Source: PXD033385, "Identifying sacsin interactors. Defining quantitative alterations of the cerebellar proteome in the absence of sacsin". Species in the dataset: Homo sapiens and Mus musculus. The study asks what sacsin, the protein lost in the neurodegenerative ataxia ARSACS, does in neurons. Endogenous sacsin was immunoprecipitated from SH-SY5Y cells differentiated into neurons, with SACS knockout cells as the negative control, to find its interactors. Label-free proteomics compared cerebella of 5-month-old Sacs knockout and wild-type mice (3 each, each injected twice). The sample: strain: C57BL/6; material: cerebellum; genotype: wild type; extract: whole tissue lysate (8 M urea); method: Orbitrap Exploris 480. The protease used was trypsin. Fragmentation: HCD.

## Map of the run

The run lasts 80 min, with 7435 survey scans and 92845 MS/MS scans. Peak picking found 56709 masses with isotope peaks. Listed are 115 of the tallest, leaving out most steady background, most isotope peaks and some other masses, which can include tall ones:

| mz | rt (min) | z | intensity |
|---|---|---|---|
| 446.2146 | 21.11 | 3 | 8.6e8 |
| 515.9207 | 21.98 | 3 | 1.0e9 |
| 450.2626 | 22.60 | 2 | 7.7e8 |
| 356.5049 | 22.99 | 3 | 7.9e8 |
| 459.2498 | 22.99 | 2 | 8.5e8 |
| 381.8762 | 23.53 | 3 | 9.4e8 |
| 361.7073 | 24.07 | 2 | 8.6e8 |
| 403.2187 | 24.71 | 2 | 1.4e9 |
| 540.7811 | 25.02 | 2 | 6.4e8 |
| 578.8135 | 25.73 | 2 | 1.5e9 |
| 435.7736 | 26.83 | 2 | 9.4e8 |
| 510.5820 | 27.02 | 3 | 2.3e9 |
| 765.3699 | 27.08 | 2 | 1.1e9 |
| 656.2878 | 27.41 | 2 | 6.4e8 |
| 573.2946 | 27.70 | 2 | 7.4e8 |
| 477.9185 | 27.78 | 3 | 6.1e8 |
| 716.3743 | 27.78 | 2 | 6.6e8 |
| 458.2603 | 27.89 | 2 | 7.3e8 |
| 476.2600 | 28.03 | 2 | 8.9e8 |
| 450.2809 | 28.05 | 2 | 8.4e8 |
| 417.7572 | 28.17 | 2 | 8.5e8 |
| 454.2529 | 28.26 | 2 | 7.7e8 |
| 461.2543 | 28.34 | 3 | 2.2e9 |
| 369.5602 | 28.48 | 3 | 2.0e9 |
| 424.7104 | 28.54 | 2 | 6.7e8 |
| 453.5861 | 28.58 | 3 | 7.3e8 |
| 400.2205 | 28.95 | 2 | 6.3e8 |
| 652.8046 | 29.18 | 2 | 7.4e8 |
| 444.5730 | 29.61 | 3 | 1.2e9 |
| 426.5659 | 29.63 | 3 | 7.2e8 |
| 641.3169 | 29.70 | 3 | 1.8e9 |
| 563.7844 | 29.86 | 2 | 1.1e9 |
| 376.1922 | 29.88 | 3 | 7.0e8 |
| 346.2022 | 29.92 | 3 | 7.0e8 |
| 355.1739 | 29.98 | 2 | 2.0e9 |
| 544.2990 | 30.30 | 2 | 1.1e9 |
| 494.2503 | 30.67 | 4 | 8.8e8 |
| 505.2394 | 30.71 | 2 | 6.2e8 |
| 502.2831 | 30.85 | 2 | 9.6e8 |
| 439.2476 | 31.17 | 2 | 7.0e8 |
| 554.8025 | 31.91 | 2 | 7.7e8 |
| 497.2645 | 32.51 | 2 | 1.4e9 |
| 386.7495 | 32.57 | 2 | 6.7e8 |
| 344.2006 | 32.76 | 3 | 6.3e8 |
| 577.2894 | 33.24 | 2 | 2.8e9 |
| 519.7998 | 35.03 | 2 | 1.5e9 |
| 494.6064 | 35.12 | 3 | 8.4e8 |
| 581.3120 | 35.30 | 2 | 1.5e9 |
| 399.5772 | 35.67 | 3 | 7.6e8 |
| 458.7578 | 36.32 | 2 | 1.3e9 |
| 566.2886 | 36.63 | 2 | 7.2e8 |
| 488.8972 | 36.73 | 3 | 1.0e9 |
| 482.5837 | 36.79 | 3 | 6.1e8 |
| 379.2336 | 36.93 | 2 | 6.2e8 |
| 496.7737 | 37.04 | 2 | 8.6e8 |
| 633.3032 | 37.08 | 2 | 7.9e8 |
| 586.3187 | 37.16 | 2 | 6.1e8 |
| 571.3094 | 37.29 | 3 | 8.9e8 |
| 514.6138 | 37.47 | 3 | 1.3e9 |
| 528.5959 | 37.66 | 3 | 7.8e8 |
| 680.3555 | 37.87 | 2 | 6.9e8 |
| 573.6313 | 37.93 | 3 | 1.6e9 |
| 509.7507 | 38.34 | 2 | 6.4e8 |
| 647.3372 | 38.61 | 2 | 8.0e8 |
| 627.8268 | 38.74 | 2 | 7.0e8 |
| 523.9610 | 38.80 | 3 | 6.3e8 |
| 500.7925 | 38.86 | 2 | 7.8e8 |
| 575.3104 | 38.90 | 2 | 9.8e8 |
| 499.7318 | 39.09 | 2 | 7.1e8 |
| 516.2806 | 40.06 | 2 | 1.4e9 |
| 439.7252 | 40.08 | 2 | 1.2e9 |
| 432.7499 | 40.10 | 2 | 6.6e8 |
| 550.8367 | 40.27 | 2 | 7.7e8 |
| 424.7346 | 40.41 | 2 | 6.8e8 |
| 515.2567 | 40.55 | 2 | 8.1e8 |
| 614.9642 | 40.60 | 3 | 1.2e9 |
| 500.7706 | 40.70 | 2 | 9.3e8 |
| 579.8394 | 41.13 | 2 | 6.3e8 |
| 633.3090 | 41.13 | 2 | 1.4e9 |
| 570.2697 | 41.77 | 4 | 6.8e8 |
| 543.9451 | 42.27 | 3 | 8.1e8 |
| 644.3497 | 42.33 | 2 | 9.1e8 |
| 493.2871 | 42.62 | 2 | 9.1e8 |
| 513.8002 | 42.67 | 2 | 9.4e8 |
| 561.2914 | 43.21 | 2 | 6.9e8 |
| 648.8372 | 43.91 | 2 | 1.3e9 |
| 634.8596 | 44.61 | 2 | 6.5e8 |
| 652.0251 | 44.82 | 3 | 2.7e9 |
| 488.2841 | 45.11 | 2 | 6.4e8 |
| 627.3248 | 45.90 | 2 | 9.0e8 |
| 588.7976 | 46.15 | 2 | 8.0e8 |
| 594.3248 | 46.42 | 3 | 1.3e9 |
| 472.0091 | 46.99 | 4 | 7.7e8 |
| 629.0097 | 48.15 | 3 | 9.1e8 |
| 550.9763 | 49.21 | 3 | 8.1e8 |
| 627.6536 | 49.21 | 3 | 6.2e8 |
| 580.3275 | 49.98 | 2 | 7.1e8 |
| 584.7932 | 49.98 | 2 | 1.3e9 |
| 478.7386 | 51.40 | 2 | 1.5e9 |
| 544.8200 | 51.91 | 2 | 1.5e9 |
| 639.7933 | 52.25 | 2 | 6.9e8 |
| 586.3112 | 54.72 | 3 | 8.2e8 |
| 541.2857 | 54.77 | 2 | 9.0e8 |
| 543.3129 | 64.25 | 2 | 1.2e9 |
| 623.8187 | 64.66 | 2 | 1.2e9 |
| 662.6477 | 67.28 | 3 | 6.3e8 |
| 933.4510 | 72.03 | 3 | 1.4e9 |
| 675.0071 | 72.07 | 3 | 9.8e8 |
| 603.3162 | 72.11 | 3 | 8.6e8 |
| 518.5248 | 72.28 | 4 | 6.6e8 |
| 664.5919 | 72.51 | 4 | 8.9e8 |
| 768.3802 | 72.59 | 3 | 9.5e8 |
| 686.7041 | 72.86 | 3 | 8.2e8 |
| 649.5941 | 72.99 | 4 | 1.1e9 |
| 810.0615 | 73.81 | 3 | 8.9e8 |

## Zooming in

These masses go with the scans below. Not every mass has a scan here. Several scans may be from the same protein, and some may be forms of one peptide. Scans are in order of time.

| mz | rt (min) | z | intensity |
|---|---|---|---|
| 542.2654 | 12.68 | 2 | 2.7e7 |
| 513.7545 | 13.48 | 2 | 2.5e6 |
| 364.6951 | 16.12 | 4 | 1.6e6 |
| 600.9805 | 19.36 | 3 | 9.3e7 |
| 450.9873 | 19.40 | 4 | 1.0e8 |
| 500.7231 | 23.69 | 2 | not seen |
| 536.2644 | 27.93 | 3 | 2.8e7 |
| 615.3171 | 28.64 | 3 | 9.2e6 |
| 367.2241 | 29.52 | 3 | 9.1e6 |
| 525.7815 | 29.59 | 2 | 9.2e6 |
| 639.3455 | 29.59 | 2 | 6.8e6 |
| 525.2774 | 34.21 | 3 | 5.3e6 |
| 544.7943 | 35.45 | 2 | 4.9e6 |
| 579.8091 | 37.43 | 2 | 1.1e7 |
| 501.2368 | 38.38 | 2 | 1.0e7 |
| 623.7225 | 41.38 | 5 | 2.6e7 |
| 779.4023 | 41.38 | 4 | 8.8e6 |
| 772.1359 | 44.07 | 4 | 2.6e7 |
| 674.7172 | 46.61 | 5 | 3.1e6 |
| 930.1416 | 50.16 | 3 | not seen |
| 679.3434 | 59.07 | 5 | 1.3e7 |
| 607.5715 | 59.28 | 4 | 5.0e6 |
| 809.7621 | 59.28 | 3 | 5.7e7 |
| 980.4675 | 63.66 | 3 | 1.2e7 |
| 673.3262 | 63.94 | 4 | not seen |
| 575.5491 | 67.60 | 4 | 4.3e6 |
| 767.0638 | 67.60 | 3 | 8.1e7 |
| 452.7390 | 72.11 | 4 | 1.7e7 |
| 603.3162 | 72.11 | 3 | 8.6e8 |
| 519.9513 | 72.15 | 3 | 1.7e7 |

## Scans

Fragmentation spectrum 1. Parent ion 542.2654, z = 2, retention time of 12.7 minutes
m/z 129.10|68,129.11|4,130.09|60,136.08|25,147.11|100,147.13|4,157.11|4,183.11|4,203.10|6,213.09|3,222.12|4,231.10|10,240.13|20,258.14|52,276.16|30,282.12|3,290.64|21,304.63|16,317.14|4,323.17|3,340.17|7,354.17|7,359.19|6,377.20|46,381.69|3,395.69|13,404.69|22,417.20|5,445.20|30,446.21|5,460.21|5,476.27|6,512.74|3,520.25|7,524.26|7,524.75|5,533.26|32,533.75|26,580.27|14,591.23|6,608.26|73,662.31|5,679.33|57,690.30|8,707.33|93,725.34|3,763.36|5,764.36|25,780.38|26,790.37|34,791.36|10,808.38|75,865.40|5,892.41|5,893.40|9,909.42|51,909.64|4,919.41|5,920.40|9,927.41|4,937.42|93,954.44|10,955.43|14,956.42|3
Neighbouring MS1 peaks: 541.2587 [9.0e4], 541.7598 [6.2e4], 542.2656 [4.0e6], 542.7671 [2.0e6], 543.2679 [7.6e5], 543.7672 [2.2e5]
Assigned peaks:
ion	m/z
y(1)	147.11
y(2)	276.16
y(3)	377.20
y(4)	476.27
y(7)	927.41
b(2)	317.14
b(3)	445.20
b(4)	608.26
b(4) 2+	304.63
b(5)	707.33
b(5) 2+	354.17
b(6)	808.38
b(6) 2+	404.69
b(7)	937.42
y(1)-H2O	129.10
y(1)-NH3	130.09
y(2)-H2O	258.14
y(3)-H2O	359.19
b(4)-NH3	591.23
b(5)-NH3	690.30
b(6)-H2O	790.37
b(6)-H2O 2+	395.69
b(7)-H2O	919.41
b(7)-NH3	920.40
b(7)-H2O 2+	460.21
a(1)	129.11
a(3)	417.20
a(4)	580.27
a(5)	679.33
a(6)	780.38
a(7)	909.42
precursor-H2O 2+	533.26
precursor-NH3 2+	533.75
internal-TE-CO	203.10
internal-TE-H2O	213.09
internal-TE	231.10
imm(Y)	136.08
Candidates: {"RC[+57.0215]QYVTEK": 0.99}
Protein: Fructose-bisphosphate aldolase C (Aldoc, P05063) (or a close relative)

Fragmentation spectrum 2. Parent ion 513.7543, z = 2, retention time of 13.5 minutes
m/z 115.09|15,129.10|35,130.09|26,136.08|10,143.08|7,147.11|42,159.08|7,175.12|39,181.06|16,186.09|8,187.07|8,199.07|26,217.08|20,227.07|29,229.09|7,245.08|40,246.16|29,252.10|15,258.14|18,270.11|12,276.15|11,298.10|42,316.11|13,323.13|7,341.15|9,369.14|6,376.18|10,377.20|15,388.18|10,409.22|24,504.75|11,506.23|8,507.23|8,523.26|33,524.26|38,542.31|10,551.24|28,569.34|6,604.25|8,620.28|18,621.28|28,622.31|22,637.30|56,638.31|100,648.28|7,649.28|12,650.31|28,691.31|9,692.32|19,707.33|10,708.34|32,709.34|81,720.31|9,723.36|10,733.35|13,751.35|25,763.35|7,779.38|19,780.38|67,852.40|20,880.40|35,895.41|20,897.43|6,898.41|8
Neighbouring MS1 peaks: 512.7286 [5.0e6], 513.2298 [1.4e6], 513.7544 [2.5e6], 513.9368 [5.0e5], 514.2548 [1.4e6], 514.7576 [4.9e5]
Against scan 1, this peptide measures about 57.02 Da lighter. The peaks in common include scan 1's y(1), y(2) and y(3). Moved by the same mass, divided by the ion's charge: scan 1's b(3) to 388.18, b(4) to 551.24, b(5) to 650.31, b(6) to 751.35, b(6) 2+ to 376.18.
Assigned peaks:
ion	m/z
y(1)	147.11
y(2)	276.15
y(3)	377.20
b(3)	388.18
b(4)	551.24
b(5)	650.31
b(6)	751.35
b(6) 2+	376.18
b(7)	880.40
y(1)-H2O	129.10
y(1)-NH3	130.09
y(2)-H2O	258.14
y(5)-NH3	622.31
b(6)-H2O	733.35
a(6)	723.36
a(7)	852.40
precursor-H2O 2+	504.75
imm(Y)	136.08
Candidates: {"RCQYVTEK": 0.98}
Protein: Fructose-bisphosphate aldolase C (Aldoc, P05063) (or a close relative)

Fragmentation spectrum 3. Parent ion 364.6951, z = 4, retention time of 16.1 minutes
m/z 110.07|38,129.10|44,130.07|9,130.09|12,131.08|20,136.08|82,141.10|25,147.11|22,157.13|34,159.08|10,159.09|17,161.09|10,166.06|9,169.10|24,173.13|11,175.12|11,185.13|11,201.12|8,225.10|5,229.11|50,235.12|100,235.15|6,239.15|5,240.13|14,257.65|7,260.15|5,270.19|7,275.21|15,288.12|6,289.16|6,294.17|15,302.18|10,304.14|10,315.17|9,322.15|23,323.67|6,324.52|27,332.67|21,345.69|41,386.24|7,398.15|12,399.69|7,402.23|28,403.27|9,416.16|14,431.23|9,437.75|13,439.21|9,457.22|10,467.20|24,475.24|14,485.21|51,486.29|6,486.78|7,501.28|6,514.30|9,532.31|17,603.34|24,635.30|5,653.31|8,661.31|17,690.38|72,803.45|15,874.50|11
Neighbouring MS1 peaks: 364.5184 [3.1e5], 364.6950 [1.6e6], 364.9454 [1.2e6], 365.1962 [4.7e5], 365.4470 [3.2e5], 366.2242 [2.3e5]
Assigned peaks:
ion	m/z
y(1)	147.11
y(2)	275.21
y(3)	403.27
y(4)	532.31
y(5)	603.34
y(5) 2+	302.18
y(6)	690.38
y(6) 2+	345.69
y(7)	803.45
y(7) 2+	402.23
y(8)	874.50
y(8) 2+	437.75
y(9) 3+	324.52
b(2)	235.12
b(3)	322.15
b(4)	485.21
b(6)	653.31
y(1)-H2O	129.10
y(1)-NH3	130.09
y(4)-H2O	514.30
y(4)-H2O 2+	257.65
b(3)-H2O	304.14
b(4)-H2O	467.20
b(6)-H2O	635.30
a(4)	457.22
internal-SA-CO	131.08
internal-PA-CO	141.10
internal-AL-CO	157.13
internal-SA	159.08
internal-PA	169.10
internal-LS-CO	173.13
internal-AL	185.13
internal-LS	201.12
internal-HS	225.10
internal-SAE	288.12
imm(H)	110.07
imm(Y)	136.08
Candidates: {"PHSYPALSAEQKK": 0.99}
Protein: Fructose-bisphosphate aldolase C (Aldoc, P05063)

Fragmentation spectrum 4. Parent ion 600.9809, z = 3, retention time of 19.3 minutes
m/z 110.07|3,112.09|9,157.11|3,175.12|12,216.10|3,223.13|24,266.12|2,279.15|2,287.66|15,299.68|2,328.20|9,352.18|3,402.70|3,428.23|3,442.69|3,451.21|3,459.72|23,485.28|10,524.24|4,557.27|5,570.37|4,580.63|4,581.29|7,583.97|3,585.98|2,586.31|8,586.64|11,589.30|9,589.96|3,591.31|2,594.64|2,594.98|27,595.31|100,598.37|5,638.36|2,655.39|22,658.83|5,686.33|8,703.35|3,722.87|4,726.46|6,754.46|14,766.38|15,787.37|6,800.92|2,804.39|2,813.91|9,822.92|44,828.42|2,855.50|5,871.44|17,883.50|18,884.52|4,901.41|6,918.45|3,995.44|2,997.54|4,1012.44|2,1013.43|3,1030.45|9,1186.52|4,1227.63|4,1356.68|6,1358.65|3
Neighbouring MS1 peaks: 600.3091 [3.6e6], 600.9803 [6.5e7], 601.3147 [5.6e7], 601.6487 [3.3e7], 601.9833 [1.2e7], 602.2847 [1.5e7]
Assigned peaks:
ion	m/z
y(1)	175.12
y(3) 2+	223.13
y(4) 2+	287.66
y(5)	703.35
y(5) 2+	352.18
y(6)	804.39
y(6) 2+	402.70
y(7)	918.45
y(7) 2+	459.72
y(8) 2+	524.24
y(11) 2+	658.83
y(12) 2+	722.87
y(13) 2+	766.38
y(14) 2+	822.92
b(4)	485.28
b(5)	598.37
b(5) 2+	299.68
b(6)	655.39
b(6) 2+	328.20
b(7)	754.46
b(8)	883.50
b(9)	997.54
b(11)	1227.63
b(12)	1356.68
b(14) 2+	813.91
y(1)-H2O	157.11
y(3)-NH3	428.23
y(4)-NH3	557.27
y(4)-NH3 2+	279.15
y(5)-NH3	686.33
y(6)-NH3	787.37
y(7)-NH3	901.41
y(7)-NH3 2+	451.21
y(8)-NH3	1030.45
y(10)-NH3	1186.52
b(6)-NH3	638.36
a(5)	570.37
a(7)	726.46
a(8)	855.50
precursor-H2O 3+	594.98
precursor-NH3 3+	595.31
internal-SQ	216.10
imm(R-NH3)	112.09
Candidates: {"RLSQIGVENTEENRR": 0.99}
Protein: Fructose-bisphosphate aldolase C (Aldoc, P05063)

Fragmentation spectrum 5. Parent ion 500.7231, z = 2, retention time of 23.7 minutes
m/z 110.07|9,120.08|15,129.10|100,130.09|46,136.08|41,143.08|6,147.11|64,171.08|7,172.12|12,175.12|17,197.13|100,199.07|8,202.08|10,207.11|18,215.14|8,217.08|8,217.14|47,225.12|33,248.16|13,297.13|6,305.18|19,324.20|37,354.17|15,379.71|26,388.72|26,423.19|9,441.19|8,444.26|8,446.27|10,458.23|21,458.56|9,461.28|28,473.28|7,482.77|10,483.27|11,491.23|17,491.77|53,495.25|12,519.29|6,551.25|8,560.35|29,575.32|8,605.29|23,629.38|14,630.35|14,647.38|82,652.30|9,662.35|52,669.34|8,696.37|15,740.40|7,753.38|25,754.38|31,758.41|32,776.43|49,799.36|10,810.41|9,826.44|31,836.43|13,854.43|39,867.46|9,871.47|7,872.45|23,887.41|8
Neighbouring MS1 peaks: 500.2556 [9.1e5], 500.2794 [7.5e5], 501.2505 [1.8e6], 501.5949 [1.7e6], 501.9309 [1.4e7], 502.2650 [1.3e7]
Assigned peaks:
ion	m/z
y(1)	147.11
y(5)	551.25
y(6)	652.30
y(7)	799.36
b(2)	202.08
y(1)-H2O	129.10
y(1)-NH3	130.09
imm(F)	120.08
Candidates: {"SNFTVDCSK": 0.65, "something else": 0.35}
Protein: Filamin-A (Flna, Q8BTM8), if the peptide is right

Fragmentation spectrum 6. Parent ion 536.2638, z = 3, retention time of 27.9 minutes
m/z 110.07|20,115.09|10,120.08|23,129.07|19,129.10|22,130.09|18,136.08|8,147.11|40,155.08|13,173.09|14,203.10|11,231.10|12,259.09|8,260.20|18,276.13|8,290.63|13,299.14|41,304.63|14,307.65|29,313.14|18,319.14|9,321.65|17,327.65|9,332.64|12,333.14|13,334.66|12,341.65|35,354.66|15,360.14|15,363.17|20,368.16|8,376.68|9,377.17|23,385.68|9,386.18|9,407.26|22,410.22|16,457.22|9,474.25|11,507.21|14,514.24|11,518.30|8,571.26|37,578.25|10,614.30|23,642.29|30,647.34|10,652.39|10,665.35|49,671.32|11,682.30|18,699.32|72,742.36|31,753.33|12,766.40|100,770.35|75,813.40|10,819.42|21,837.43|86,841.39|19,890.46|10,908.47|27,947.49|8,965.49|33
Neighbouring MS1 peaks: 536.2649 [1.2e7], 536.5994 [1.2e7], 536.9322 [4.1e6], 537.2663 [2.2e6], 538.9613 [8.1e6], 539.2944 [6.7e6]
Assigned peaks:
ion	m/z
y(1)	147.11
y(2)	260.20
y(3)	407.26
y(5)	665.35
y(6)	766.40
y(7)	837.43
y(8)	908.47
y(9)	965.49
b(4)	457.22
b(5)	571.26
b(6)	642.29
b(6) 2+	321.65
b(7)	699.32
b(8)	770.35
b(8) 2+	385.68
b(9)	841.39
y(1)-H2O	129.10
y(1)-NH3	130.09
y(4)-H2O	518.30
y(5)-H2O	647.34
y(7)-H2O	819.42
y(7)-H2O 2+	410.22
y(8)-H2O	890.46
y(9)-H2O	947.49
y(9)-H2O 2+	474.25
b(6)-NH3 2+	313.14
b(7)-NH3	682.30
b(7)-NH3 2+	341.65
b(8)-NH3	753.33
b(8)-H2O 2+	376.68
b(8)-NH3 2+	377.17
a(6)	614.30
a(7)	671.32
a(8)	742.36
a(9)	813.40
internal-AG	129.07
internal-AT-H2O	155.08
internal-AT	173.09
internal-TE-CO	203.10
internal-TE	231.10
internal-EE	259.09
internal-TEE	360.14
internal-RDN	386.18
internal-TEEF	507.21
internal-QRDN	514.24
imm(F)	120.08
Candidates: {"GQRDNAGAATEEFIK": 0.99}
Protein: Fructose-bisphosphate aldolase C (Aldoc, P05063)

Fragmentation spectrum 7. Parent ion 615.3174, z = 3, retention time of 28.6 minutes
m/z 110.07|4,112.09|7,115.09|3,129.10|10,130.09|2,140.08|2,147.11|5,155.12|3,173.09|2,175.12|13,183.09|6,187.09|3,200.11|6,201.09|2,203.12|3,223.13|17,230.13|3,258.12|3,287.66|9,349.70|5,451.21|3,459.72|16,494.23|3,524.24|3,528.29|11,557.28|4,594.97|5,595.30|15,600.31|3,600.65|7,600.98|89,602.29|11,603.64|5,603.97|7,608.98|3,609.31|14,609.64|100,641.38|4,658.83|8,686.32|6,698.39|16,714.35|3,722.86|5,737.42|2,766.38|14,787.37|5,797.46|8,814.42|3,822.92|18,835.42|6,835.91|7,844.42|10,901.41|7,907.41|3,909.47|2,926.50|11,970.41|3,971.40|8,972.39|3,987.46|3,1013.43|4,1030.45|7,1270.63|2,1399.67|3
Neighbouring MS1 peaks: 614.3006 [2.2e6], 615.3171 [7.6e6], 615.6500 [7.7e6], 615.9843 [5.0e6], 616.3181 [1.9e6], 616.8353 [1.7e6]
Relative to scan 4, the neutral mass is about 43.01 Da heavier. Shared peaks include that scan's y(3) 2+, y(4) 2+, y(7) 2+, y(8) 2+, y(11) 2+, y(12) 2+, y(13) 2+ and y(14) 2+. Shifted by that mass, divided by the ion's charge: scan 4's b(4) to 528.29, b(5) to 641.38, b(6) to 698.39, b(6) 2+ to 349.70, b(7) to 797.46.
Assigned peaks:
ion	m/z
y(1)	175.12
y(3) 2+	223.13
y(4) 2+	287.66
y(7) 2+	459.72
y(8) 2+	524.24
y(10) 2+	602.29
y(11) 2+	658.83
y(12) 2+	722.86
y(13) 2+	766.38
y(14) 2+	822.92
b(1)	200.11
b(4)	528.29
b(5)	641.38
b(6)	698.39
b(6) 2+	349.70
b(7)	797.46
b(8)	926.50
b(11)	1270.63
b(12)	1399.67
b(14) 2+	835.42
y(4)-NH3	557.28
y(5)-NH3	686.32
y(6)-NH3	787.37
y(7)-NH3	901.41
y(7)-NH3 2+	451.21
y(8)-NH3	1030.45
y(12)-NH3 2+	714.35
b(8)-NH3	909.47
precursor-H2O 3+	609.31
precursor-NH3 3+	609.64
imm(R-NH3)	112.09
b(14) 2+ 13C	835.91
Candidates: {"[+43.0058]-RLSQIGVENTEENRR": 0.80, "something else": 0.20}
Protein: Fructose-bisphosphate aldolase C (Aldoc, P05063), if the peptide is right

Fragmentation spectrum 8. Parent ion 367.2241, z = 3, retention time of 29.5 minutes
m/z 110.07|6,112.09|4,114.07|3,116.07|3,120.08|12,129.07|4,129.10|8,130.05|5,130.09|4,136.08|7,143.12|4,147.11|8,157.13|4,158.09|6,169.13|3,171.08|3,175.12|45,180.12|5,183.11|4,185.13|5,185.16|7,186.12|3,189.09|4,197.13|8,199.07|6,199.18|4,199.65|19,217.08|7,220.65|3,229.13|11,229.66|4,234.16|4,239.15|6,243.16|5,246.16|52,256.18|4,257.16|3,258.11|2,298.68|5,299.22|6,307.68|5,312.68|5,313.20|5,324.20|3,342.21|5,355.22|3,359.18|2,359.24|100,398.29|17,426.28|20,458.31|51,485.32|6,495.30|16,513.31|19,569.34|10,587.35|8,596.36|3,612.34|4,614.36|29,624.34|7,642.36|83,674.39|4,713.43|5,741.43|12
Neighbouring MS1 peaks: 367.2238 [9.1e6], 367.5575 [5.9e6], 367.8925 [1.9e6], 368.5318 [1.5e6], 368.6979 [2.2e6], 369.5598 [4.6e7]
Assigned peaks:
ion	m/z
y(1)	175.12
y(2)	246.16
y(3)	359.24
y(3) 2+	180.12
y(4)	458.31
y(4) 2+	229.66
y(5)	587.35
y(6)	674.39
b(2)	256.18
b(3)	313.20
b(4)	426.28
b(5)	513.31
b(5) 2+	257.16
b(6)	642.36
b(7)	741.43
y(1)-NH3	158.09
y(2)-NH3	229.13
y(3)-NH3	342.21
y(5)-H2O	569.34
b(2)-NH3	239.15
b(2)-NH3 2+	120.08
b(5)-H2O	495.30
b(6)-H2O	624.34
b(6)-H2O 2+	312.68
a(4)	398.29
a(5)	485.32
a(6)	614.36
a(7)	713.43
internal-LA-CO	157.13
internal-LA	185.13
internal-SE-CO	189.09
internal-SE-H2O	199.07
internal-SE	217.08
imm(R-NH3)	112.09
Candidates: {"VRGISEVLAR": 0.99}
Protein: Mitofusin-2 (Mfn2, Q80U63)

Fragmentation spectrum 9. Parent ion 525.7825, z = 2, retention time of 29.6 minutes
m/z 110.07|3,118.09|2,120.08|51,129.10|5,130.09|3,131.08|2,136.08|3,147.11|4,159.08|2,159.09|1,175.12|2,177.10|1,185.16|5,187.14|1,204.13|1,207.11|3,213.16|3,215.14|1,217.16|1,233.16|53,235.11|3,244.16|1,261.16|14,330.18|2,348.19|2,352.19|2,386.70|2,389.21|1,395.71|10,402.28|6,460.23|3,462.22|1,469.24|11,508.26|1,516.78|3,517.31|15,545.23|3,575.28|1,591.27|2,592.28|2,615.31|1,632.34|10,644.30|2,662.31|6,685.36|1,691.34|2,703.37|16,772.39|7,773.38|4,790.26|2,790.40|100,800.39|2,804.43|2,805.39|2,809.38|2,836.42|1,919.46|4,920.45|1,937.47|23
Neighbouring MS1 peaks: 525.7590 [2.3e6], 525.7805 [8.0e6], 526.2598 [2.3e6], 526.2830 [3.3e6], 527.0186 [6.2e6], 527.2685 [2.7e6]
Assigned peaks:
ion	m/z
y(1)	147.11
y(3)	402.28
y(4)	517.31
y(5)	632.34
y(6)	703.37
y(6) 2+	352.19
y(7)	790.40
y(7) 2+	395.71
y(8)	937.47
y(8) 2+	469.24
b(2)	261.16
b(3)	348.19
b(7)	805.39
y(1)-H2O	129.10
y(1)-NH3	130.09
y(5)-NH3	615.31
y(6)-H2O	685.36
y(7)-H2O	772.39
y(7)-NH3	773.38
y(7)-H2O 2+	386.70
y(8)-H2O	919.46
y(8)-NH3	920.45
y(8)-H2O 2+	460.23
b(3)-H2O	330.18
a(2)	233.16
precursor-H2O 2+	516.78
internal-SA-CO	131.08
internal-SA	159.08
internal-FS-CO	207.11
internal-FS	235.11
imm(F)	120.08
Candidates: {"LFSADDRVK": 0.99}
Protein: Fructose-bisphosphate aldolase C (Aldoc, P05063)

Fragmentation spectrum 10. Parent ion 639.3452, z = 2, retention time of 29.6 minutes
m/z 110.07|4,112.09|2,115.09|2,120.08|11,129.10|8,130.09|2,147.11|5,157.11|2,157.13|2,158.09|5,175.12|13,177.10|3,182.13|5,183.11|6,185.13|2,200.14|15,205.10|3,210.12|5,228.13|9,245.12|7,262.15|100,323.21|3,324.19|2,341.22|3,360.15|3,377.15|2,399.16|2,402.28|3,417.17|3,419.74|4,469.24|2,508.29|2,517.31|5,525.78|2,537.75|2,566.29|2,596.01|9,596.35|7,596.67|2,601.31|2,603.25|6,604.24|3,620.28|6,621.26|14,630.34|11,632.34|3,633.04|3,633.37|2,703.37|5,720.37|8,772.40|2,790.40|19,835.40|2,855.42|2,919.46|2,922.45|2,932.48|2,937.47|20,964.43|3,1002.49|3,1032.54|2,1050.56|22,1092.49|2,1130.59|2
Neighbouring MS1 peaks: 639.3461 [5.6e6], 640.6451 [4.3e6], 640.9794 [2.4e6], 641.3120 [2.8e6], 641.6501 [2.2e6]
Against scan 9, the neutral mass is about 227.13 Da heavier. The two peak together, so the shorter may have broken off the longer in the ion source. Shared peaks include that scan's y(1), y(3), y(4), y(5), y(6), y(7), y(8) and y(8) 2+.
Assigned peaks:
ion	m/z
y(1)	147.11
y(3)	402.28
y(4)	517.31
y(5)	632.34
y(6)	703.37
y(7)	790.40
y(8)	937.47
y(8) 2+	469.24
y(9)	1050.56
y(9) 2+	525.78
b(2)	228.13
b(3)	341.22
b(10) 2+	566.29
y(1)-H2O	129.10
y(1)-NH3	130.09
y(7)-H2O	772.40
y(8)-H2O	919.46
y(9)-H2O	1032.54
b(2)-H2O	210.12
b(3)-H2O	323.21
b(3)-NH3	324.19
a(2)	200.14
precursor-H2O 2+	630.34
imm(R-NH3)	112.09
imm(F)	120.08
Candidates: {"QVLFSADDRVK": 0.99}
Protein: Fructose-bisphosphate aldolase C (Aldoc, P05063)

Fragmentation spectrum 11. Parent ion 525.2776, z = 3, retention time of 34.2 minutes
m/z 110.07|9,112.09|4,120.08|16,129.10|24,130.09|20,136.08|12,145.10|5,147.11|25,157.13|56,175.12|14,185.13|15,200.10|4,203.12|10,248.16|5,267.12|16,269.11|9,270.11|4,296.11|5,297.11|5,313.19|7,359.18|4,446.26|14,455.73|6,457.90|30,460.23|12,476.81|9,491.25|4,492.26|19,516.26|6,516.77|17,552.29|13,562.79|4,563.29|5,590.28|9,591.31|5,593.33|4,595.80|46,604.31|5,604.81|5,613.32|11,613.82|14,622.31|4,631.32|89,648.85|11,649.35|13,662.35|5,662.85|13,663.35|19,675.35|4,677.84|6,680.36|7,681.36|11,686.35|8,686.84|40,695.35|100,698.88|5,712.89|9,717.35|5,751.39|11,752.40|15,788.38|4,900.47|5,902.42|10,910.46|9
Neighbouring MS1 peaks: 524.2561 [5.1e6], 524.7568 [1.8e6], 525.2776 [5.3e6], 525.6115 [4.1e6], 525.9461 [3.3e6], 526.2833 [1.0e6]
Assigned peaks:
ion	m/z
y(1)	175.12
y(7) 2+	460.23
y(8) 2+	516.77
y(9) 2+	552.29
y(10) 2+	595.80
y(11) 2+	631.32
y(12) 2+	695.35
b(2)	185.13
b(3)	313.19
y(5)-NH3	717.35
y(5)-NH3 2+	359.18
y(6)-NH3	788.38
y(7)-NH3	902.42
y(11)-H2O 2+	622.31
y(12)-H2O 2+	686.35
y(12)-NH3 2+	686.84
b(8)-NH3	752.40
a(2)	157.13
internal-QA	200.10
imm(R-NH3)	112.09
Candidates: {"ALQASALNAW[+31.9898]RGQR": 0.85, "something else": 0.15}
Protein: Fructose-bisphosphate aldolase C (Aldoc, P05063)

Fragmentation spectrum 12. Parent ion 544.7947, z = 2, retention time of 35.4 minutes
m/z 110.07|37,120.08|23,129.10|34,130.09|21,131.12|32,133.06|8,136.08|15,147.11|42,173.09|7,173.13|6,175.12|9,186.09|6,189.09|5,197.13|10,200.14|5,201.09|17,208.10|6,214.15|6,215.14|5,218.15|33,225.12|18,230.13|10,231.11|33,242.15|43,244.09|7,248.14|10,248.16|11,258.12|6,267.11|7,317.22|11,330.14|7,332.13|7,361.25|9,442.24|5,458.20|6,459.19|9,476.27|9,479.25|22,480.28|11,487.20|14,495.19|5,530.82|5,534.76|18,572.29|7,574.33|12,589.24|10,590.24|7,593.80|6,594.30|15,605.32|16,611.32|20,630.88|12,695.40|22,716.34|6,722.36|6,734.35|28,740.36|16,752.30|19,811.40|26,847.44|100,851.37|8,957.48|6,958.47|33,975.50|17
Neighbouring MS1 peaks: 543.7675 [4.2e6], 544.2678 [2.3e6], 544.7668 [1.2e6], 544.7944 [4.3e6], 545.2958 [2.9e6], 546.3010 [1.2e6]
Assigned peaks:
ion	m/z
y(1)	147.11
y(2)	248.16
y(3)	361.25
y(4)	476.27
y(5)	605.32
y(6)	734.35
y(7)	847.44
y(8)	975.50
b(2)	242.15
y(1)-H2O	129.10
y(1)-NH3	130.09
y(4)-NH3 2+	230.13
y(6)-H2O	716.34
y(8)-H2O	957.48
y(8)-NH3	958.47
y(8)-H2O 2+	479.25
b(2)-NH3	225.12
a(2)	214.15
internal-LEED	487.20
Candidates: {"IQLEEDITK": 0.99}
Protein: Keratin-like protein KRT222 (Krt222, Q8CCX5) (or a close relative)
Apparently also in the isolation window: QFAEMYVAK, 2+, precursor 543.77. Ions: y(2) 218.15, y(3) 317.22, y(4) 480.28, y(5) 611.32, y(6) 740.36, y(7) 811.40

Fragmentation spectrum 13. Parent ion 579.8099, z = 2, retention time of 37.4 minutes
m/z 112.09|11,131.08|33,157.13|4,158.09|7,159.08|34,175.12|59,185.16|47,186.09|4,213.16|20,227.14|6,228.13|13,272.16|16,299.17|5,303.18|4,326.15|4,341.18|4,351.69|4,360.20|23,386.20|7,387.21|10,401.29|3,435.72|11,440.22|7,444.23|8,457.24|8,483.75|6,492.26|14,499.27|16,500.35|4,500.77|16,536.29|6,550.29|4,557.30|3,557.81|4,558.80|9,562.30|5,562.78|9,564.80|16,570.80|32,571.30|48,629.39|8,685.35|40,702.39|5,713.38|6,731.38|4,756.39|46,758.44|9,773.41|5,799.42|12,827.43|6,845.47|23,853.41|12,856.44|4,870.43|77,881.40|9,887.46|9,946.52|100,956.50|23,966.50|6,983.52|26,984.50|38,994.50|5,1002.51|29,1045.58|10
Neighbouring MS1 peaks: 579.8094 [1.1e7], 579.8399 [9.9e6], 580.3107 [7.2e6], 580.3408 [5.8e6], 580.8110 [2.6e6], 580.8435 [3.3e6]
Assigned peaks:
ion	m/z
y(1)	175.12
y(2)	303.18
y(3)	360.20
y(5)	702.39
y(5) 2+	351.69
y(6)	773.41
y(6) 2+	387.21
y(7)	887.46
y(7) 2+	444.23
y(8) 2+	500.77
y(9) 2+	536.29
b(2)	159.08
b(3)	272.16
b(4)	386.20
b(5)	457.24
b(7)	799.42
b(8)	856.44
b(9)	984.50
y(1)-NH3	158.09
y(4)-NH3	499.27
y(5)-NH3	685.35
y(6)-NH3	756.39
y(7)-NH3	870.43
y(7)-NH3 2+	435.72
y(8)-NH3	983.52
y(8)-NH3 2+	492.26
b(5)-NH3	440.22
b(9)-H2O 2+	483.75
a(2)	131.08
a(9)	956.50
precursor-H2O 2+	570.80
precursor-NH3 2+	571.30
internal-NA	186.09
internal-LN	228.13
internal-ALN	299.17
imm(R-NH3)	112.09
Candidates: {"SALNAWRGQR": 0.99}
Protein: Fructose-bisphosphate aldolase C (Aldoc, P05063)

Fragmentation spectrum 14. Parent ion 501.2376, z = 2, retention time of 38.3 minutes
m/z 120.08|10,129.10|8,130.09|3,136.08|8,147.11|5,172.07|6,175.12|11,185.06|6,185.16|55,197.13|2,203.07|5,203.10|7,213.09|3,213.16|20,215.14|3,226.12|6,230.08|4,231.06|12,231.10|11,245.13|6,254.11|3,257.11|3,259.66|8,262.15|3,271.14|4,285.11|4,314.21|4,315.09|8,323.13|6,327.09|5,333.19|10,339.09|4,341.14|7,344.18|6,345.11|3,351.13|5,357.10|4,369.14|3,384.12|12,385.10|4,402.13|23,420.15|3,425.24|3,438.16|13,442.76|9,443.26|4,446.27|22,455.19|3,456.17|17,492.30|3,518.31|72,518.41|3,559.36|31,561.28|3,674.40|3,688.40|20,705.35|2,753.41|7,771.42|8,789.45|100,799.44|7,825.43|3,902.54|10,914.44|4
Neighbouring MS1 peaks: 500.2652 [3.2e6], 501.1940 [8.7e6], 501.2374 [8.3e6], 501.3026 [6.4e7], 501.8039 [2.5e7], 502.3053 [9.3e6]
Assigned peaks:
ion	m/z
y(1)	175.12
y(4)	518.31
y(4) 2+	259.66
y(6)	674.40
y(7)	771.42
b(2)	231.06
b(4)	385.10
a(2)	203.07
a(4)	357.10
imm(F)	120.08
Candidates: {"DDN[-17.0265]GVPFVR": 0.45, "something else": 0.55}
Protein: Fructose-bisphosphate aldolase C (Aldoc, P05063), if the peptide is right

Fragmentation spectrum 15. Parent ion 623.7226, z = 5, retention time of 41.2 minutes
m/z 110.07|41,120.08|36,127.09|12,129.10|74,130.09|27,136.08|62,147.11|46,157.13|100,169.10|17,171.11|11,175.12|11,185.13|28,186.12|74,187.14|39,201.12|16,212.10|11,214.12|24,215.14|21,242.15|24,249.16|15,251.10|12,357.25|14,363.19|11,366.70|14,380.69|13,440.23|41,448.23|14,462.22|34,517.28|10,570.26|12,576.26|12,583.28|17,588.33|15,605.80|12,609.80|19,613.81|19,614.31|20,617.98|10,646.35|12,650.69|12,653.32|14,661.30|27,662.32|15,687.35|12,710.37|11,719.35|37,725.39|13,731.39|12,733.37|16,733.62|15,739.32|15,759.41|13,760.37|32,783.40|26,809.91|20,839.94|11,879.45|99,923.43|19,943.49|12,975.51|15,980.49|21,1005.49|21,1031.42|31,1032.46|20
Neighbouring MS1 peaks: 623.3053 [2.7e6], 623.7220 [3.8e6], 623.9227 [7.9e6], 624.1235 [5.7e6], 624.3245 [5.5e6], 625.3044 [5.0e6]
Assigned peaks:
ion	m/z
y(1)	147.11
y(3)	357.25
y(4)	517.28
y(5)	588.33
y(6)	725.39
y(6) 2+	363.19
y(8)	879.45
y(8) 2+	440.23
y(9)	980.49
y(11) 2+	613.81
y(13) 2+	719.35
y(14) 2+	783.40
y(15) 2+	839.94
y(18) 2+	975.51
y(18) 3+	650.69
y(20) 3+	731.39
b(2)	185.13
b(6)	661.30
b(7)	760.37
b(7) 2+	380.69
b(8)	923.43
b(8) 2+	462.22
b(10) 2+	583.28
b(12) 2+	662.32
y(1)-H2O	129.10
y(1)-NH3	130.09
y(13)-CH4SO 2+	687.35
b(12)-H2O 2+	653.32
a(2)	157.13
internal-TL-CO	187.14
internal-LS	201.12
internal-PN	212.10
internal-TL	215.14
imm(H)	110.07
imm(Y)	136.08
y(11) 2+ 13C	614.31
Candidates: {"ALSDHHVYLEGTLLKPNM[+15.9949]VTPGHAC[+57.0215]PIK": 0.99}
Protein: Fructose-bisphosphate aldolase C (Aldoc, P05063)

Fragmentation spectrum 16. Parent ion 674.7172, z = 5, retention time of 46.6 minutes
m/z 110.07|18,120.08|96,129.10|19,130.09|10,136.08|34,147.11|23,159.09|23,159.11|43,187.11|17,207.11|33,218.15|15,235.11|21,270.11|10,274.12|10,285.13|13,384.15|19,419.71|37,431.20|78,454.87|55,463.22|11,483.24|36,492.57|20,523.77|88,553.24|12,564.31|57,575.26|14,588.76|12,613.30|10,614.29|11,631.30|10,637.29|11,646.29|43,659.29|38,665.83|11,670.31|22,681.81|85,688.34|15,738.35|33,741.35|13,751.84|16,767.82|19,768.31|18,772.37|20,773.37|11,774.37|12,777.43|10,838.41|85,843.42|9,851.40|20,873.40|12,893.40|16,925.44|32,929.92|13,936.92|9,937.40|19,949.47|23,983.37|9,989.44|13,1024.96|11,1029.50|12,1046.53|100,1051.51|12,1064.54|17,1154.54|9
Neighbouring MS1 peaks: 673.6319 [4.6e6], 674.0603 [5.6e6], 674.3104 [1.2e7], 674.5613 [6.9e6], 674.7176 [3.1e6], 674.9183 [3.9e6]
Assigned peaks:
ion	m/z
y(5)	575.26
y(6)	688.34
y(7)	851.40
y(9)	1051.51
b(6)	659.29
b(7)	772.37
b(8)	843.42
b(14) 2+	774.37
b(20) 2+	989.44
b(21) 2+	1024.96
y(2)-H2O	235.11
imm(H)	110.07
imm(Y)	136.08
Candidates: {"RAEMNGLAAQGRYEGSGDGGAAAQSLYIANHAY": 0.90}
Protein: Fructose-bisphosphate aldolase C (Aldoc, P05063)

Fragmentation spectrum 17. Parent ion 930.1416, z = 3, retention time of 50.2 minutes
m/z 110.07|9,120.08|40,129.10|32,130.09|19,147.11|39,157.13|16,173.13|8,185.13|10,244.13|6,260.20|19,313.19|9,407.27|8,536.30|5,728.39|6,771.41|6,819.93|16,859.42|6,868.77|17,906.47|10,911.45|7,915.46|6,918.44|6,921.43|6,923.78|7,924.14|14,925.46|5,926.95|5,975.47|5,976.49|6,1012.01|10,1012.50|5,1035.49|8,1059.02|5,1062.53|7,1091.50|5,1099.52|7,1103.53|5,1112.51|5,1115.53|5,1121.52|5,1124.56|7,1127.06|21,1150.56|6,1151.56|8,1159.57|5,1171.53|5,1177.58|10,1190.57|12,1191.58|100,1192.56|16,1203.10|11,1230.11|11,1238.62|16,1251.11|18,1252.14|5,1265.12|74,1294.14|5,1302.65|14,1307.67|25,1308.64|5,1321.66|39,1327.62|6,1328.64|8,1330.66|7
Relative to scan 6, this peptide measures about 1181.63 Da heavier. The peaks in common include scan 6's y(1), y(2) and y(3). Shifted by that mass, divided by the ion's charge: scan 6's b(8) 2+ to 976.49 (b(19) 2+ here).
Assigned peaks:
ion	m/z
y(1)	147.11
y(2)	260.20
y(3)	407.27
y(4)	536.30
y(11)	1150.56
y(22) 2+	1203.10
y(23) 2+	1238.62
y(24) 2+	1302.65
y(24) 3+	868.77
y(25) 3+	906.47
b(2)	185.13
b(3)	313.19
b(15) 2+	819.93
b(19) 2+	976.49
b(20) 2+	1012.01
b(21) 2+	1062.53
b(22) 2+	1127.06
b(23) 2+	1191.58
b(24) 2+	1265.12
b(25) 2+	1321.66
y(1)-H2O	129.10
y(1)-NH3	130.09
y(19)-NH3 2+	1059.02
y(23)-NH3 2+	1230.11
y(24)-NH3 2+	1294.14
a(2)	157.13
precursor-H2O 3+	924.14
internal-AAT	244.13
imm(F)	120.08
y(11) 13C	1151.56
Candidates: {"ALQASALNAWRGQRDNAGAATEEFIK": 0.90}
Protein: Fructose-bisphosphate aldolase C (Aldoc, P05063)

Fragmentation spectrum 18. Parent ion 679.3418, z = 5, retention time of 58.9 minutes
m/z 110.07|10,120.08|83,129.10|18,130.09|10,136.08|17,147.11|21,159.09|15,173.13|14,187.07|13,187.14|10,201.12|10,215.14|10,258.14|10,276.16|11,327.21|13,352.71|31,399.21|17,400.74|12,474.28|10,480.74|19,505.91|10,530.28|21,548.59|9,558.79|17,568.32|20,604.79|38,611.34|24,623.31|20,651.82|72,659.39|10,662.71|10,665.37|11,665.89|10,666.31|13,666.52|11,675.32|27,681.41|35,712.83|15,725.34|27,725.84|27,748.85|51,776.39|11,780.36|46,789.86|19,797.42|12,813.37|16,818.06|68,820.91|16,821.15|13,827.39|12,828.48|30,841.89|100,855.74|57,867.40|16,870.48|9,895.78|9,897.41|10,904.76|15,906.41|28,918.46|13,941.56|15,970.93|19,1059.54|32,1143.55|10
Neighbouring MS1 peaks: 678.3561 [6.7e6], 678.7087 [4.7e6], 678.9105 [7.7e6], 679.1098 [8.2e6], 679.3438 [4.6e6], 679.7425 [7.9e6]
Assigned peaks:
ion	m/z
y(9) 2+	604.79
y(11) 2+	712.83
y(14) 2+	827.39
y(19) 3+	780.36
y(20) 3+	818.06
y(21) 3+	855.74
y(22) 3+	904.76
b(2)	201.12
b(5)	568.32
b(6)	681.41
b(7)	828.48
b(8)	941.56
b(14) 2+	870.48
b(5)-NH3 2+	276.16
a(2)	173.13
imm(F)	120.08
imm(Y)	136.08
imm(W)	159.09
Candidates: {"LSRPNIFILNNRWDASASEPEYMEEVRR": 0.90}
Protein: Mitofusin-2 (Mfn2, Q80U63)

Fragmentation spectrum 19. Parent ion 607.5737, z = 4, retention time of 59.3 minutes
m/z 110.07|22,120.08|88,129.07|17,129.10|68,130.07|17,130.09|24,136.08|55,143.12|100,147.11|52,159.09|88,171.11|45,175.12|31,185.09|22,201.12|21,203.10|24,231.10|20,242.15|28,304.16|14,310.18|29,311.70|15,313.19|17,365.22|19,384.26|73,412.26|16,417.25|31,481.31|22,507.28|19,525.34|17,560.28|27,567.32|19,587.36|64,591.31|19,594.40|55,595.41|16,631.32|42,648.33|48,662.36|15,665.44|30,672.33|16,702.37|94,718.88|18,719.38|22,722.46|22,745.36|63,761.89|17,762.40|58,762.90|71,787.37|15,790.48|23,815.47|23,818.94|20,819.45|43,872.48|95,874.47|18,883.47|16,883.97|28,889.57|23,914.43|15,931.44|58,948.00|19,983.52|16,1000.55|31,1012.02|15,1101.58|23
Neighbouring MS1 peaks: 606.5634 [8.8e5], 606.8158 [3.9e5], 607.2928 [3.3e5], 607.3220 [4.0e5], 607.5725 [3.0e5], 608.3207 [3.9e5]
Assigned peaks:
ion	m/z
y(1)	175.12
y(2)	304.16
y(3)	417.25
y(5)	587.36
y(6)	702.37
y(7)	815.47
y(8)	872.48
y(9)	1000.55
y(10)	1101.58
b(4)	384.26
b(5)	481.31
b(6)	594.40
b(7)	665.44
b(8)	722.46
b(9) 2+	412.26
y(9)-NH3	983.52
internal-LAG	242.15
Candidates: {"KGVVPLAGTDGETTTQGLDGLLER": 0.99}
Protein: Fructose-bisphosphate aldolase C (Aldoc, P05063)

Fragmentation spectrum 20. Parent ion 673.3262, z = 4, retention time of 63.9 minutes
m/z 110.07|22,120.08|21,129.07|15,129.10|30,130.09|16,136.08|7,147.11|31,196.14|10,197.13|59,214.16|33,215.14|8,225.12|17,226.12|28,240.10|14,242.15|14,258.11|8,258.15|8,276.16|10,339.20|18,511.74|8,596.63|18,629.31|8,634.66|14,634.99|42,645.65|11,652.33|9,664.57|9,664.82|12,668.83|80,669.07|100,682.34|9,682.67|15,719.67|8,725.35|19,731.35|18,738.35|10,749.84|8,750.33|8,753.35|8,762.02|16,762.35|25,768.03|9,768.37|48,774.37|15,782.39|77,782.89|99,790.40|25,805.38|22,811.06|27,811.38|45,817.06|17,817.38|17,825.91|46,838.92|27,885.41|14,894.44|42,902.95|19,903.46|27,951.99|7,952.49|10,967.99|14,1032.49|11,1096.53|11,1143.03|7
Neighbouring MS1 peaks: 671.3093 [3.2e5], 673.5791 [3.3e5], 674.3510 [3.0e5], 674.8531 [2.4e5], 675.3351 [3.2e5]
Assigned peaks:
ion	m/z
y(1)	147.11
y(2)	276.16
y(10) 2+	652.33
y(12) 2+	790.40
y(13) 2+	825.91
y(14) 2+	894.44
y(14) 3+	596.63
y(15) 2+	967.99
y(15) 3+	645.65
y(17) 2+	1096.53
y(17) 3+	731.35
y(19) 3+	817.06
b(2)	242.15
b(16) 3+	682.34
b(18) 3+	768.03
y(1)-H2O	129.10
y(1)-NH3	130.09
y(2)-H2O	258.15
y(5)-NH3	629.31
b(2)-NH3	225.12
b(6)-H2O	738.35
b(7)-H2O	885.41
b(8)-H2O 2+	511.74
b(12)-H2O 2+	749.84
b(12)-NH3 2+	750.33
b(18)-NH3 2+	1143.03
a(2)	214.16
precursor-H2O 4+	668.83
precursor-NH3 4+	669.07
internal-EQ-H2O	240.10
internal-EQ	258.11
imm(H)	110.07
imm(F)	120.08
b(16) 3+ 13C	682.67
Candidates: {"QLEQEQFHAFEEMIQRQELEK": 0.99}
Protein: STAM-binding protein (Stambp, Q9CQ26)

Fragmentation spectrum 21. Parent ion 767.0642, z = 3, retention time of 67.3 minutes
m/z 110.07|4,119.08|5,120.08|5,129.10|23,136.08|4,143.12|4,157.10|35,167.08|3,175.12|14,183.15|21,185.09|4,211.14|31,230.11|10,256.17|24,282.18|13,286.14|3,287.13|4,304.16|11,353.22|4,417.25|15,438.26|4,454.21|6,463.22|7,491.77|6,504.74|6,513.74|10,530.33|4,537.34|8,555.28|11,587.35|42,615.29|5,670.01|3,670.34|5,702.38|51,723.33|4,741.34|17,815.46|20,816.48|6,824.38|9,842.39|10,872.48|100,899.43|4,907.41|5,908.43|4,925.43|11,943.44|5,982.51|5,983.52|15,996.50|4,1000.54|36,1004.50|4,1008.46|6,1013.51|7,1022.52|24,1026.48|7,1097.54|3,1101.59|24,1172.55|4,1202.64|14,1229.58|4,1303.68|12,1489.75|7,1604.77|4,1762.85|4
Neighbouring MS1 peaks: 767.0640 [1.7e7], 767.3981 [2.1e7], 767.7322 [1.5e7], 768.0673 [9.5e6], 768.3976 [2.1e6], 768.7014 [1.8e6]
Relative to scan 19, this peptide measures about 128.09 Da lighter. Recurring here: scan 19's y(2), y(3), y(5), y(6), y(7), y(8), y(9) and y(10). Shifted by that mass: that scan's b(4) to 256.17 (b(3) here), b(5) to 353.22 (b(4) here), b(7) to 537.34 (b(6) here).
Assigned peaks:
ion	m/z
y(1)	175.12
y(2)	304.16
y(3)	417.25
y(4)	530.33
y(5)	587.35
y(6)	702.38
y(7)	815.46
y(8)	872.48
y(9)	1000.54
y(10)	1101.59
y(11)	1202.64
y(12)	1303.68
y(14)	1489.75
y(15)	1604.77
y(17)	1762.85
y(20) 2+	1022.52
b(2)	157.10
b(3)	256.17
b(4)	353.22
b(6)	537.34
b(11)	996.50
b(12)	1097.54
y(2)-NH3	287.13
y(9)-NH3	983.52
y(9)-H2O 2+	491.77
y(18)-H2O 2+	908.43
y(20)-H2O 2+	1013.51
a(2)	129.10
internal-PL-CO	183.15
internal-PL	211.14
internal-TQ	230.11
internal-PLA	282.18
internal-GLD	286.14
internal-PLAGTD	555.28
Candidates: {"GVVPLAGTDGETTTQGLDGLLER": 0.99}
Protein: Fructose-bisphosphate aldolase C (Aldoc, P05063)

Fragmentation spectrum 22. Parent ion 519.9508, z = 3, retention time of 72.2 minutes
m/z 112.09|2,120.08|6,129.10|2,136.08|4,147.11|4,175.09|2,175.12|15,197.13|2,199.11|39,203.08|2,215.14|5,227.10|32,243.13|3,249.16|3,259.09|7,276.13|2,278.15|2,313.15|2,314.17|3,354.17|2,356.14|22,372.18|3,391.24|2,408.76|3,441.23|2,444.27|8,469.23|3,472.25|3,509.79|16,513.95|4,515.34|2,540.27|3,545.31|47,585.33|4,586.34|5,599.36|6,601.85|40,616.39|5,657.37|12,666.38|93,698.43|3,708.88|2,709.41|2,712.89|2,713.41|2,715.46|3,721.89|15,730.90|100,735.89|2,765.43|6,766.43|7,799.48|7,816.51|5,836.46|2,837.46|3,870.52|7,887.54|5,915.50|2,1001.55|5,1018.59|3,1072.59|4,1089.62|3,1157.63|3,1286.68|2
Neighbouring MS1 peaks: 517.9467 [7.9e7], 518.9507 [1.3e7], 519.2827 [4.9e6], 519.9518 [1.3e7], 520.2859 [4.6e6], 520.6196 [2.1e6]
Assigned peaks:
ion	m/z
y(1)	175.12
y(4)	515.34
y(5)	616.39
y(6)	715.46
y(7)	816.51
y(7) 2+	408.76
y(8)	887.54
y(8) 2+	444.27
y(9)	1018.59
y(9) 2+	509.79
y(10)	1089.62
y(10) 2+	545.31
y(11) 2+	601.85
y(12) 2+	666.38
y(13) 2+	730.90
b(2)	227.10
b(3)	356.14
b(4)	469.23
b(5)	540.27
y(5)-NH3	599.36
y(6)-NH3	698.43
y(7)-NH3	799.48
y(8)-NH3	870.52
y(9)-NH3	1001.55
y(10)-NH3	1072.59
y(12)-H2O 2+	657.37
y(13)-H2O 2+	721.89
a(2)	199.11
a(4)	441.23
precursor-H2O 3+	513.95
internal-AM-CO	175.09
internal-AM	203.08
internal-EI-CO	215.14
internal-EI	243.13
internal-EE	259.09
internal-EIA	314.17
internal-EEI-H2O	354.17
internal-EEI	372.18
imm(R-NH3)	112.09
Candidates: {"PEEIAMATVTALRR": 0.99}
Protein: Fructose-bisphosphate aldolase C (Aldoc, P05063)

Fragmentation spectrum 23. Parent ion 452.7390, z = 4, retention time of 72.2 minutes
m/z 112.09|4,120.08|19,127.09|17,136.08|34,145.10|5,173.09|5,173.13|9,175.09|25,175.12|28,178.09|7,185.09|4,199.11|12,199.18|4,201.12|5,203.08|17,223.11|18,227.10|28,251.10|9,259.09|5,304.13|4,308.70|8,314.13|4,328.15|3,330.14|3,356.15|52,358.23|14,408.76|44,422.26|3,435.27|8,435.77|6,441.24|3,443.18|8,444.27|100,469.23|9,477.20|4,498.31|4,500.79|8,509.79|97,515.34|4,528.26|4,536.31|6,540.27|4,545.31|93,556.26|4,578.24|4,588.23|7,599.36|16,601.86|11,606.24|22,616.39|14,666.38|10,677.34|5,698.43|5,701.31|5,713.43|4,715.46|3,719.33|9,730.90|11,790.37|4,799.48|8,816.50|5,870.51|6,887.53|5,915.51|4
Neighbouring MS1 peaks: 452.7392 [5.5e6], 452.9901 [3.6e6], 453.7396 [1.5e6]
Relative to scan 22, this peptide measures about 250.10 Da heavier. The peaks in common include scan 22's y(7), y(7) 2+, y(8) 2+, y(9) 2+, y(10) 2+, y(11) 2+, y(12) 2+ and y(13) 2+. Moved by the same mass: scan 22's b(2) to 477.20 (b(4) here), b(3) to 606.24 (b(5) here), b(4) to 719.33 (b(6) here).
Assigned peaks:
ion	m/z
y(1)	175.12
y(4)	515.34
y(5)	616.39
y(5) 2+	308.70
y(6)	715.46
y(6) 2+	358.23
y(7)	816.50
y(7) 2+	408.76
y(8) 2+	444.27
y(9) 2+	509.79
y(10) 2+	545.31
y(11) 2+	601.86
y(12) 2+	666.38
y(13) 2+	730.90
b(2)	251.10
b(4)	477.20
b(5)	606.24
b(6)	719.33
y(4)-NH3	498.31
y(5)-NH3	599.36
y(6)-NH3	698.43
y(7)-NH3	799.48
y(8)-NH3	870.51
y(9)-H2O 2+	500.79
y(10)-H2O 2+	536.31
b(3)-H2O	330.14
b(5)-H2O	588.23
b(6)-H2O	701.31
a(2)	223.11
a(5)	578.24
internal-AT-CO	145.10
internal-AT	173.09
internal-TV-CO	173.13
internal-AM-CO	175.09
internal-SP	185.09
internal-PE-CO	199.11
internal-TV	201.12
internal-AM	203.08
internal-PE	227.10
internal-EE	259.09
internal-MAT	304.13
internal-SPE	314.13
internal-PEE	356.15
internal-SPEE	443.18
internal-PEEI	469.23
internal-PEEIA	540.27
imm(R-NH3)	112.09
imm(Y)	136.08
Candidates: {"YSPEEIAMATVTALRR": 0.99}
Protein: Fructose-bisphosphate aldolase C (Aldoc, P05063)

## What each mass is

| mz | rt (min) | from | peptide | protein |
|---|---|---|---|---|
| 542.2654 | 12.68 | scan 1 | RC[+57.0215]QYVTEK | Aldoc (or a close relative) |
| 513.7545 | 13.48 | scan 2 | RCQYVTEK | Aldoc (or a close relative) |
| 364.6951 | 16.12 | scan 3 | PHSYPALSAEQKK | Aldoc |
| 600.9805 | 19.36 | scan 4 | RLSQIGVENTEENRR | Aldoc |
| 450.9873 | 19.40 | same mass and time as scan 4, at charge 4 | RLSQIGVENTEENRR | Aldoc |
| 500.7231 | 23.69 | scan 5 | SNFTVDCSK (uncertain) | Flna, if the peptide is right |
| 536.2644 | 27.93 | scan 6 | GQRDNAGAATEEFIK | Aldoc |
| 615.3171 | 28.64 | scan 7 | [+43.0058]-RLSQIGVENTEENRR (uncertain) | Aldoc, if the peptide is right |
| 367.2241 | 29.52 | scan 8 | VRGISEVLAR | Mfn2 |
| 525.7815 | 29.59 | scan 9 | LFSADDRVK | Aldoc |
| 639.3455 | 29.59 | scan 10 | QVLFSADDRVK | Aldoc |
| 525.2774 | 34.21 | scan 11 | ALQASALNAW[+31.9898]RGQR | Aldoc |
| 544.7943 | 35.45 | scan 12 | IQLEEDITK | Krt222 (or a close relative) |
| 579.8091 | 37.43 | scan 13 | SALNAWRGQR | Aldoc |
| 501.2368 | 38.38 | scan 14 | DDN[-17.0265]GVPFVR (only a guess) | Aldoc, if the peptide is right |
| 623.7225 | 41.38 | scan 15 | ALSDHHVYLEGTLLKPNM[+15.9949]VTPGHAC[+57.0215]PIK | Aldoc |
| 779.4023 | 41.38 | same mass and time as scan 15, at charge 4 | ALSDHHVYLEGTLLKPNM[+15.9949]VTPGHAC[+57.0215]PIK | Aldoc |
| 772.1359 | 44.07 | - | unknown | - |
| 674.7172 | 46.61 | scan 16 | RAEMNGLAAQGRYEGSGDGGAAAQSLYIANHAY | Aldoc |
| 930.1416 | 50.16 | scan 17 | ALQASALNAWRGQRDNAGAATEEFIK | Aldoc |
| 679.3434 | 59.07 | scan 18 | LSRPNIFILNNRWDASASEPEYMEEVRR | Mfn2 |
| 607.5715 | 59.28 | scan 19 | KGVVPLAGTDGETTTQGLDGLLER | Aldoc |
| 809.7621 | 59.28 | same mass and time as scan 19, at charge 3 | KGVVPLAGTDGETTTQGLDGLLER | Aldoc |
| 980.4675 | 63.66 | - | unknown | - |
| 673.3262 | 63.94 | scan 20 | QLEQEQFHAFEEMIQRQELEK | Stambp |
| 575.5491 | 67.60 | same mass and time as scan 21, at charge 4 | GVVPLAGTDGETTTQGLDGLLER | Aldoc |
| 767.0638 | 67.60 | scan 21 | GVVPLAGTDGETTTQGLDGLLER | Aldoc |
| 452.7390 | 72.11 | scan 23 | YSPEEIAMATVTALRR | Aldoc |
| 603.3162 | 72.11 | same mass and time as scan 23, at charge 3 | YSPEEIAMATVTALRR | Aldoc |
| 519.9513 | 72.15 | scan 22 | PEEIAMATVTALRR | Aldoc |

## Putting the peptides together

- Scans 1, 2, 3, 4, 6, 9, 10, 11, 13, 15, 16, 17, 19, 21, 22 and 23: 15 peptides of Fructose-bisphosphate aldolase C (Aldoc, P05063). These scans cover residues 2-14, 43-57, 61-71, 111-134, 201-208, 216-259 and 305-363 of its 363 residues. 1 of the peptides could also come from a close relative. Scans 7 and 14 may belong here too.
- Scans 8 and 18: 2 peptides of Mitofusin-2 (Mfn2, Q80U63). These scans cover residues 85-94 and 248-275 of its 757 residues.